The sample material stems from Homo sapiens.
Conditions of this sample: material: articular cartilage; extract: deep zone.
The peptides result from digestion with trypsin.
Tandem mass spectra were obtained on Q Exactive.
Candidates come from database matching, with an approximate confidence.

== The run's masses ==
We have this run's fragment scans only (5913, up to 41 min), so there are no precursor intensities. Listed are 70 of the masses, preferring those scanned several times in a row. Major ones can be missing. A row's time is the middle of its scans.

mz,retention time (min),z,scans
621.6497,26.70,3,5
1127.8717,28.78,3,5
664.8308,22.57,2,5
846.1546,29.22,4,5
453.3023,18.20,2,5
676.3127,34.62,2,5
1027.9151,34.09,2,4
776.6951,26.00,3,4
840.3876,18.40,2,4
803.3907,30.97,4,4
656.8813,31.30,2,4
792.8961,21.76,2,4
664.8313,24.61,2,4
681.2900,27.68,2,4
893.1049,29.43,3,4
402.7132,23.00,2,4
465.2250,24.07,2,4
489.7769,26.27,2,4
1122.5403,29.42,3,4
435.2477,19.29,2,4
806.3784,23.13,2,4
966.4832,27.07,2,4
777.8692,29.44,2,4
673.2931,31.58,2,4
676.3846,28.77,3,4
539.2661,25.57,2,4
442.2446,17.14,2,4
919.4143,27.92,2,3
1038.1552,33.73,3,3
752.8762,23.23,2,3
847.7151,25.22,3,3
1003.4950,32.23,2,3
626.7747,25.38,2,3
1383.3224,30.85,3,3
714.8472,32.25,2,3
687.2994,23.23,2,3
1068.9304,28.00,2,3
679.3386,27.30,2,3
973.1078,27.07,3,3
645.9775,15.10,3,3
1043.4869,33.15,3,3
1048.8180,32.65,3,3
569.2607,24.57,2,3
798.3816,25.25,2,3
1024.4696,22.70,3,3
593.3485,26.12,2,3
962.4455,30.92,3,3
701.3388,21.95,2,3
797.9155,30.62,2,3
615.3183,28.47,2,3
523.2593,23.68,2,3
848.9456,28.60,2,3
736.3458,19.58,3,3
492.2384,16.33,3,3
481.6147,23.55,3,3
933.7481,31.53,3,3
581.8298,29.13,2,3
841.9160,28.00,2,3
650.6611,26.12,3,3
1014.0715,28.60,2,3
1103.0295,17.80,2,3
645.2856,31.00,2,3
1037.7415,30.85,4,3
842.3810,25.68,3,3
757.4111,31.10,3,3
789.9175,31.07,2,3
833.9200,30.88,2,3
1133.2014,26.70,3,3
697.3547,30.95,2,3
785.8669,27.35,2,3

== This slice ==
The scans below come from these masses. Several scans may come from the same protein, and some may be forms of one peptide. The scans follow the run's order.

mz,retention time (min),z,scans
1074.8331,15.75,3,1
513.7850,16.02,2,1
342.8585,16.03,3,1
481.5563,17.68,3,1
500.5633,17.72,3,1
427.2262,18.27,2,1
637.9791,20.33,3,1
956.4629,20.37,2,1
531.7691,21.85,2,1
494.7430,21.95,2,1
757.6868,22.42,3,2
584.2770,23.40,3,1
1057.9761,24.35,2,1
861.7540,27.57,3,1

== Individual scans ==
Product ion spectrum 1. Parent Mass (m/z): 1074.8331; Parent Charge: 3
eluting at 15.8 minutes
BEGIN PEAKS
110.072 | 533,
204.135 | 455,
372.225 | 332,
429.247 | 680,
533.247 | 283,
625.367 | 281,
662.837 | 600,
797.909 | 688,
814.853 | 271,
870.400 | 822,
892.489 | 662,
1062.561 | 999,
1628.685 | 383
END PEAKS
Interpreted peaks:
H immonium: 110.07
y2: 204.14
y4: 372.23
y5: 429.25
int(P(ox)GAPGH): 533.25
y7: 625.37
y18(2+): 797.91
b18(2+): 814.85
y10: 892.49
y12: 1062.56
b18: 1628.69
Likeliest peptide: DGSP(ox)GGKGDRGENGSP(ox)GAP(ox)GAPGHP(ox)GPP(ox)GPVGPAGK
Reliability: 0.35

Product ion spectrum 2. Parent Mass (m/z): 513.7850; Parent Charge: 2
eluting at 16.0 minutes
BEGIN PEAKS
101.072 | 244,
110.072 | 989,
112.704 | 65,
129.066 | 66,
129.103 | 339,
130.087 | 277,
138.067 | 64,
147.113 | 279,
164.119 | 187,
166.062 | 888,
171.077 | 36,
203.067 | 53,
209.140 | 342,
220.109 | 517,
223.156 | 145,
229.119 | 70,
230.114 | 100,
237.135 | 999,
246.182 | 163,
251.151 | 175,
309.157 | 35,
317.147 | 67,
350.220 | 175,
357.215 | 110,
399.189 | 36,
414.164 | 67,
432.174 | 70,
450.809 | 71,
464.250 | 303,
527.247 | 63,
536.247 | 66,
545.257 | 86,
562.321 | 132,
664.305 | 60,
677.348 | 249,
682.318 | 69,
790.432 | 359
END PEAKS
Interpreted peaks:
Q immonium: 101.07
H immonium: 110.07
y1-H2O: 129.10
y1-NH3: 130.09
y1: 147.11
int(DS): 203.07
a2: 209.14
int(HL-CO): 223.16
int(LD): 229.12
int(TQ): 230.11
b2: 237.14
y2: 246.18
int(HL): 251.15
int(STQ): 317.15
b3: 350.22
y3-NH3: 357.22
int(DSTQ): 432.17
y8(2+): 464.25
y5: 562.32
y6: 677.35
y7: 790.43
Likeliest peptide: VHLDSTQVK
Reliability: 0.99

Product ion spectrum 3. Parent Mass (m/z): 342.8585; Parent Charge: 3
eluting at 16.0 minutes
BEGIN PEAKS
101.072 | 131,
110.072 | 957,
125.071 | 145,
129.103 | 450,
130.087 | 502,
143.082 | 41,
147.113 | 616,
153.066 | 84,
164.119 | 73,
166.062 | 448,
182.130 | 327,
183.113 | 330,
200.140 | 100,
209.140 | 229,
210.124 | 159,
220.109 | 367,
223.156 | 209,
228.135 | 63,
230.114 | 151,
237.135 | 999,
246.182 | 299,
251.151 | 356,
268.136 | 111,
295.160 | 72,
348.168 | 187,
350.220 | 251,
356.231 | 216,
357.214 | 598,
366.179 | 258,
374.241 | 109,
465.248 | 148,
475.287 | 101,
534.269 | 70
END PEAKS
The same neutral mass as scan 2, at another charge and at about the same time. Shared peaks include that scan's b2, b3, y1 and y2.
Interpreted peaks:
Q immonium: 101.07
H immonium: 110.07
y1-H2O: 129.10
y1-NH3: 130.09
y1: 147.11
int(QV-CO): 200.14
a2: 209.14
int(HL-CO): 223.16
int(QV): 228.14
int(TQ): 230.11
b2: 237.14
y2: 246.18
int(HL): 251.15
b3: 350.22
y3-H2O: 356.23
y3-NH3: 357.21
int(HLD): 366.18
y3: 374.24
b4: 465.25
y4: 475.29
b5-H2O: 534.27
Likeliest peptide: VHLDSTQVK
Reliability: 0.99

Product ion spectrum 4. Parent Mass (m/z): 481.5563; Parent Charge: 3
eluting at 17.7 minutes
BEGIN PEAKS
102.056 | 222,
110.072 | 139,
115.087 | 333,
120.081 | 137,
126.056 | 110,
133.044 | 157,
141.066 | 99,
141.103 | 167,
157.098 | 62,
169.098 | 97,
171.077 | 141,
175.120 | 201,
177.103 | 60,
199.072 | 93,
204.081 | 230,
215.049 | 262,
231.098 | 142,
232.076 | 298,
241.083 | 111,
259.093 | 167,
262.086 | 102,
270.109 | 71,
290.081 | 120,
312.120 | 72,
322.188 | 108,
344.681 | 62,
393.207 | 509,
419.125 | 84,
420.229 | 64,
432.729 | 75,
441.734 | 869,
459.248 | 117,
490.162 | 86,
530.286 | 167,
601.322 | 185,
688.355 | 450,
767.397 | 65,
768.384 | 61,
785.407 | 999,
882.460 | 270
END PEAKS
Interpreted peaks:
E immonium: 102.06
H immonium: 110.07
F immonium: 120.08
C(cam) immonium: 133.04
int(AP-CO): 141.10
int(AP): 169.10
y1: 175.12
a2: 204.08
int(EE-CO): 231.10
b2: 232.08
int(EE-H2O): 241.08
int(EE): 259.09
int(C(cam)E-CO): 262.09
int(C(cam)E): 290.08
y2: 322.19
y6(2+): 344.68
y7(2+): 393.21
int(C(cam)EE): 419.13
y8-H2O(2+): 432.73
y8(2+): 441.73
y3: 459.25
b4: 490.16
y4: 530.29
y5: 601.32
y6: 688.36
y7-H2O: 767.40
y7-NH3: 768.38
y7: 785.41
y8: 882.46
Likeliest peptide: AC(cam)EEAPPSAAHFR
Reliability: 0.99

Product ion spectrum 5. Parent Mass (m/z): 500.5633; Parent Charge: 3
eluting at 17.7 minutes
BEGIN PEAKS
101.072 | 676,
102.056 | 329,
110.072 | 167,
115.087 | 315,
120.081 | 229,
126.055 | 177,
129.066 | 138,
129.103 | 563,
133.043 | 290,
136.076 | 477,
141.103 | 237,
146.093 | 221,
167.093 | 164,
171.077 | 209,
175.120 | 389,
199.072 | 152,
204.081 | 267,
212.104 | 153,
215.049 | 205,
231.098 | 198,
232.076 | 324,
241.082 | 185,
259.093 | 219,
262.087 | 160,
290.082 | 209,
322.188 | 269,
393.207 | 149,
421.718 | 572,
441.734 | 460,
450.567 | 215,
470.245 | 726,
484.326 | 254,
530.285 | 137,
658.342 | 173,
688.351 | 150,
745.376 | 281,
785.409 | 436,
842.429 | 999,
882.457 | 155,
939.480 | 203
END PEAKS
Interpreted peaks:
E immonium: 102.06
H immonium: 110.07
F immonium: 120.08
C(cam) immonium: 133.04
y1: 175.12
a2: 204.08
b2: 232.08
y2: 322.19
y7(2+): 421.72
y8(2+): 470.25
y5: 658.34
y6: 745.38
y7: 842.43
y8: 939.48
Likeliest peptide: AC(cam)EEAPPSAAH(cam)FR
Reliability: 0.35

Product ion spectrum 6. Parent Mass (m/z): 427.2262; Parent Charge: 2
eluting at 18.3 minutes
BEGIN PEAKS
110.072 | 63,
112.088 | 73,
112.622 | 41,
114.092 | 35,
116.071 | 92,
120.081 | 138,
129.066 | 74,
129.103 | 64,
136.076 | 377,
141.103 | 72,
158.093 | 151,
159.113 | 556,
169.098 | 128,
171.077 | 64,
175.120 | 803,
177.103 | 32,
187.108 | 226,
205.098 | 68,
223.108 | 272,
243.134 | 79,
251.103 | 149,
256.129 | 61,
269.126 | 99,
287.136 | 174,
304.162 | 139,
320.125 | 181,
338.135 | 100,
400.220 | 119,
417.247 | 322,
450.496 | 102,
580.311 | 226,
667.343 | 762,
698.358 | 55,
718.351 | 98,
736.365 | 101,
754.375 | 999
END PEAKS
Interpreted peaks:
R-NH3 immonium: 112.09
Y immonium: 136.08
y1-NH3: 158.09
a2: 159.11
b2-H2O: 169.10
y1: 175.12
b2: 187.11
int(SY-CO): 223.11
int(LQ(deam)): 243.13
int(SY): 251.10
b3-H2O: 256.13
y2-NH3: 287.14
y2: 304.16
int(SSY-H2O): 320.13
int(SSY): 338.14
y3-NH3: 400.22
y3: 417.25
y4: 580.31
y5: 667.34
y6-H2O: 736.37
y6: 754.38
Likeliest peptide: VSSYLQ(deam)R
Reliability: 0.99

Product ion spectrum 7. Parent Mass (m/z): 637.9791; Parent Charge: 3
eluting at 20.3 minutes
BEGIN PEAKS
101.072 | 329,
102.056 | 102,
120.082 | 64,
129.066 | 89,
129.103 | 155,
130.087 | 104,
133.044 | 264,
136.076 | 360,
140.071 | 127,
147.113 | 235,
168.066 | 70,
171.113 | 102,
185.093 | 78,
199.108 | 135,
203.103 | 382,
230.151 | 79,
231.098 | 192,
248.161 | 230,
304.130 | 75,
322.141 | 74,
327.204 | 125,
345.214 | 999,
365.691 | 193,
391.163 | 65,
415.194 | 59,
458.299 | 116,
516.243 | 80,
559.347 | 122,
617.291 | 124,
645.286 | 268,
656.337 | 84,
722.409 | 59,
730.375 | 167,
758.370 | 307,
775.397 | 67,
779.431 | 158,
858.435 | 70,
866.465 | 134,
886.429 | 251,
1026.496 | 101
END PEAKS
Interpreted peaks:
Q immonium: 101.07
E immonium: 102.06
y1-H2O: 129.10
y1-NH3: 130.09
C(cam) immonium: 133.04
Y immonium: 136.08
y1: 147.11
int(PT-CO): 171.11
int(PT): 199.11
a2: 203.10
y2-H2O: 230.15
b2: 231.10
y2: 248.16
int(GYT-H2O): 304.13
int(GYT): 322.14
y3-H2O: 327.20
y3: 345.21
int(EER): 415.19
y4: 458.30
b4: 516.24
y5: 559.35
a5: 617.29
b5: 645.29
y6: 722.41
a6: 730.38
b6: 758.37
y7: 779.43
a7: 858.44
y8: 866.47
b7: 886.43
y9: 1026.50
Likeliest peptide: TEEREIQC(cam)SGYTLPTK
Reliability: 0.99

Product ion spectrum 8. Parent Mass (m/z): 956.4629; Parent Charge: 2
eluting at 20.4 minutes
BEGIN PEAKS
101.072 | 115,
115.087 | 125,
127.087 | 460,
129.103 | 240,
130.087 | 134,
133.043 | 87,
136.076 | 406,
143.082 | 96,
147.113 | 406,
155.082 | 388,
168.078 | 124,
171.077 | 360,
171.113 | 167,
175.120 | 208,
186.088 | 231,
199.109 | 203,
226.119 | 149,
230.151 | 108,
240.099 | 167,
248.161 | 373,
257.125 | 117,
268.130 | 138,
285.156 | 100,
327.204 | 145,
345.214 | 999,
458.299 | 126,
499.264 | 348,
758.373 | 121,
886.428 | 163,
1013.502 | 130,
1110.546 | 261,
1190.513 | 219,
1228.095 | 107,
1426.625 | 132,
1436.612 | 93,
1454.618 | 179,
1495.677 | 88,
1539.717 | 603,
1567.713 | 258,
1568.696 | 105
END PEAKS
Same neutral mass as scan 7, at another charge and at about the same time. Shared peaks include scan 7's b6, b7, y1, y2, y3 and y4.
Interpreted peaks:
Q immonium: 101.07
y1-H2O: 129.10
y1-NH3: 130.09
C(cam) immonium: 133.04
Y immonium: 136.08
y1: 147.11
int(PT-CO): 171.11
int(PT): 199.11
y2-H2O: 230.15
y2: 248.16
y3-H2O: 327.20
y3: 345.21
y4: 458.30
b6: 758.37
b7: 886.43
b10: 1190.51
a12: 1426.63
b12-H2O: 1436.61
b12: 1454.62
a13: 1539.72
b13: 1567.71
Likeliest peptide: TEEREIQC(cam)SGYTLPTK
Reliability: 0.90

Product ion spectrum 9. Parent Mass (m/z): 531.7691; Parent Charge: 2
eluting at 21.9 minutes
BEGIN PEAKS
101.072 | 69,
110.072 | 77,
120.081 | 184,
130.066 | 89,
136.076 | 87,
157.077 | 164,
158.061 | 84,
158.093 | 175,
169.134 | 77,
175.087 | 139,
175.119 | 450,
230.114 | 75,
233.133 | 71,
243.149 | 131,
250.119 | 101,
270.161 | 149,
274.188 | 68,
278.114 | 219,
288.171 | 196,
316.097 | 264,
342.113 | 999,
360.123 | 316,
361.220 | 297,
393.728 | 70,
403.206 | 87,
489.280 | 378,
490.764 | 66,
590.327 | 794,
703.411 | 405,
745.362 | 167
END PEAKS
Interpreted peaks:
Q immonium: 101.07
y1-NH3: 158.09
y1: 175.12
int(TQ): 230.11
y2: 274.19
b3-H2O: 342.11
b3: 360.12
y3: 361.22
y4: 489.28
y5: 590.33
y6: 703.41
Likeliest peptide: (pyro)-QTM(ox)LTQSVR
Reliability: 0.99

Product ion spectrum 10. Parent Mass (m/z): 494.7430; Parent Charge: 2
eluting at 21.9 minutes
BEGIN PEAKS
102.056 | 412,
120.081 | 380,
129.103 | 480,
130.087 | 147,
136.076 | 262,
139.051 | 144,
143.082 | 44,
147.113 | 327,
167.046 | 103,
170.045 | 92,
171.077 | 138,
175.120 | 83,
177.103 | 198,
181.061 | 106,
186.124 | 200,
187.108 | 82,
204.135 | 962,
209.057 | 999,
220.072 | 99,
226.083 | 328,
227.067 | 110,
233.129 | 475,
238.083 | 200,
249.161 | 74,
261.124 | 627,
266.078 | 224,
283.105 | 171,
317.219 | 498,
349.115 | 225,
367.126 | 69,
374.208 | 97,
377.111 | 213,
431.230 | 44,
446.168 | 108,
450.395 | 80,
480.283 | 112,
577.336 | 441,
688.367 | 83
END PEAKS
Interpreted peaks:
E immonium: 102.06
y1-H2O: 129.10
y1-NH3: 130.09
Y immonium: 136.08
y1: 147.11
y2-H2O: 186.12
y2-NH3: 187.11
y2: 204.14
b2-NH3: 209.06
b2: 226.08
int(PY-CO): 233.13
int(PY): 261.12
b3-NH3: 266.08
b3: 283.11
y3: 317.22
int(PYI): 374.21
int(PYIG): 431.23
y4: 480.28
y5: 577.34
y6-H2O: 688.37
Likeliest peptide: (pyro)-QNGEPYIGK
Reliability: 0.99

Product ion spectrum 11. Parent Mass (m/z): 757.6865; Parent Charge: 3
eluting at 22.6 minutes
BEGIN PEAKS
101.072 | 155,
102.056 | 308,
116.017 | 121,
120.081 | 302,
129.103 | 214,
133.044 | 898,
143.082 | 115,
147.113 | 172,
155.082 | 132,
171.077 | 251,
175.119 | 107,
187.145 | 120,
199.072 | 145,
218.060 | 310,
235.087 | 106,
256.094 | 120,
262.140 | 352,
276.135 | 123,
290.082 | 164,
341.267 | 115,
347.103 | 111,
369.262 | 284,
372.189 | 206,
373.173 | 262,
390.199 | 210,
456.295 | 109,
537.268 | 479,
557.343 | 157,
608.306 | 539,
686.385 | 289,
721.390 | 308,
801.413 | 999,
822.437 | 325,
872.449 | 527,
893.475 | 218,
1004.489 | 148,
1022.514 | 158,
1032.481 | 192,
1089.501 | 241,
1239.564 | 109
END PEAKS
Interpreted peaks:
Q immonium: 101.07
E immonium: 102.06
F immonium: 120.08
y1-H2O: 129.10
C(cam) immonium: 133.04
y1: 147.11
int(C(cam)G): 218.06
y2: 262.14
int(FQ): 276.14
int(C(cam)E): 290.08
a3: 341.27
int(DAC(cam)): 347.10
b3: 369.26
y3-H2O: 372.19
y3-NH3: 373.17
y3: 390.20
b4: 456.30
y4: 537.27
b5: 557.34
y5: 608.31
b6: 686.39
y6: 721.39
b7: 801.41
y7: 822.44
b8: 872.45
y8: 893.48
a9: 1004.49
y9: 1022.51
b9: 1032.48
b10: 1089.50
y11: 1239.56
Likeliest peptide: RLVSTEDAC(cam)GC(cam)EATLAFQDK
Reliability: 0.99

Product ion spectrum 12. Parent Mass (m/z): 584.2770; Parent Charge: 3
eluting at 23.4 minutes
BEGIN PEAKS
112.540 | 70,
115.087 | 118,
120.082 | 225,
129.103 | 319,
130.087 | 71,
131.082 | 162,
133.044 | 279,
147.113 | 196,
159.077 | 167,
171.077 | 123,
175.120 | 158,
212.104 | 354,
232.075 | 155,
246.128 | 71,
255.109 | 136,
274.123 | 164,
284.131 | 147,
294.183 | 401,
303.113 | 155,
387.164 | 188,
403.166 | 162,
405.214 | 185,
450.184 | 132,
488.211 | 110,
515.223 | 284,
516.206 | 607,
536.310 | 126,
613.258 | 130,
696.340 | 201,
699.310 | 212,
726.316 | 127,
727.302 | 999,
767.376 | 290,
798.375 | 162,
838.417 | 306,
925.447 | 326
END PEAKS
Interpreted peaks:
F immonium: 120.08
y1-H2O: 129.10
y1-NH3: 130.09
int(SA-CO): 131.08
C(cam) immonium: 133.04
y1: 147.11
int(SA): 159.08
int(PN): 212.10
int(AC(cam)): 232.08
int(C(cam)L-CO): 246.13
b2-NH3: 255.11
int(C(cam)L): 274.12
y2: 294.18
int(AAC(cam)): 303.11
b3: 387.16
int(C(cam)LE): 403.17
y3-H2O: 405.21
a4: 488.21
b4: 516.21
y4: 536.31
b5: 613.26
y5: 696.34
a6: 699.31
b6: 727.30
y6: 767.38
y7: 838.42
y8: 925.45
Likeliest peptide: DRDQ(deam)PNVSAAC(cam)LEFK
Reliability: 0.80
Runners-up: DRDQPN(deam)VSAAC(cam)LEFK [0.15]
The peaks do not settle the modification site.

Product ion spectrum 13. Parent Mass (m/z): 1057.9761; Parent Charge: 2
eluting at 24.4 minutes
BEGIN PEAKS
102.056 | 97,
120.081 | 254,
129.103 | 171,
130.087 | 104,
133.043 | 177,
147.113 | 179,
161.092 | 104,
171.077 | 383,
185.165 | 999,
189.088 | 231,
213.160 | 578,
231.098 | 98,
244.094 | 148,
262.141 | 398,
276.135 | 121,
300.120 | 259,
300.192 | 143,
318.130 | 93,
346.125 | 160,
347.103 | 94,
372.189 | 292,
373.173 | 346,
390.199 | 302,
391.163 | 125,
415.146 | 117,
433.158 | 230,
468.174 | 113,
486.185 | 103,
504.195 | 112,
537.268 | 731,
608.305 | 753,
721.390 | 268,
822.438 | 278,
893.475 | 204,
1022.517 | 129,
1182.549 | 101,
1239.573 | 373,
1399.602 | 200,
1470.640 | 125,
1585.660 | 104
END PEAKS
Against scan 11, this peptide measures about 156.10 Da lighter. The peaks in common include scan 11's y3, y4, y5, y6, y7, y8, y9 and y11. Moved by the same mass: scan 11's b3 to 213.16 (b2 here), b4 to 300.19 (b3 here).
Interpreted peaks:
E immonium: 102.06
F immonium: 120.08
y1-H2O: 129.10
y1-NH3: 130.09
C(cam) immonium: 133.04
y1: 147.11
int(ST-CO): 161.09
int(ST-H2O): 171.08
a2: 185.17
int(ST): 189.09
b2: 213.16
int(TE): 231.10
int(QD): 244.09
y2: 262.14
int(FQ): 276.14
int(STE-H2O): 300.12
b3: 300.19
int(STE): 318.13
int(TED): 346.13
int(DAC(cam)): 347.10
y3-H2O: 372.19
y3-NH3: 373.17
y3: 390.20
int(FQD): 391.16
int(STED): 433.16
y4: 537.27
y5: 608.31
y6: 721.39
y7: 822.44
y8: 893.48
y9: 1022.52
y10: 1182.55
y11: 1239.57
y12: 1399.60
y13: 1470.64
y14: 1585.66
Likeliest peptide: LVSTEDAC(cam)GC(cam)EATLAFQDK
Reliability: 0.99

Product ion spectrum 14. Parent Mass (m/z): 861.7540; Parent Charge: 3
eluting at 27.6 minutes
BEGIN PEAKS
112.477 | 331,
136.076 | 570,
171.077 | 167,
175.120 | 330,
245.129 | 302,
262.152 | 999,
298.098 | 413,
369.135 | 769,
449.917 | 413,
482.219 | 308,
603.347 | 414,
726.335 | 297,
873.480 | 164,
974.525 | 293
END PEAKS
Interpreted peaks:
Y immonium: 136.08
y1: 175.12
int(PF): 245.13
y2: 262.15
b2: 298.10
b3: 369.14
b4: 482.22
y5: 603.35
b6: 726.34
y8: 873.48
y9: 974.53
Likeliest peptide: C(cam)HALPFITSGTYTC(cam)TNGVLLDSR
Reliability: 0.90

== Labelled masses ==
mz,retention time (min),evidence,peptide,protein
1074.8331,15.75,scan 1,DGSP(ox)GGKGDRGENGSP(ox)GAP(ox)GAPGHP(ox)GPP(ox)GPVGPAGK (only a guess),"COL3A1, if the peptide is right"
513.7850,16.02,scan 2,VHLDSTQVK,CILP
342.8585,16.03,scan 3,VHLDSTQVK,CILP
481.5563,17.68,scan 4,AC(cam)EEAPPSAAHFR,CILP
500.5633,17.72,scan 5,AC(cam)EEAPPSAAH(cam)FR (only a guess),"CILP, if the peptide is right"
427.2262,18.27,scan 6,VSSYLQ(deam)R,MATN3
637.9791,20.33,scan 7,TEEREIQC(cam)SGYTLPTK,CILP
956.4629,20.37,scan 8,TEEREIQC(cam)SGYTLPTK,CILP
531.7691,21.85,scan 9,(pyro)-QTM(ox)LTQSVR,CILP
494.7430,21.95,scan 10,(pyro)-QNGEPYIGK,CILP
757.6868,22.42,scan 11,RLVSTEDAC(cam)GC(cam)EATLAFQDK,MATN3
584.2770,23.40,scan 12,DRDQ(deam)PNVSAAC(cam)LEFK (site uncertain),CILP
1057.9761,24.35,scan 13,LVSTEDAC(cam)GC(cam)EATLAFQDK,MATN3
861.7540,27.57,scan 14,C(cam)HALPFITSGTYTC(cam)TNGVLLDSR,SRPX2

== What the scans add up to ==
- Scans 2, 3, 4, 7, 8, 9, 10 and 12: 6 peptides of Cartilage intermediate layer protein 1 (CILP, O75339). These scans cover residues 23-31, 460-475, 611-619, 680-688, 901-913 and 995-1009 of its 1184 residues. Scan 5 may belong here too.
- Scans 6, 11 and 13: 3 peptides of Matrilin-3 (MATN3, O15232). These scans cover residues 438-464 of its 486 residues.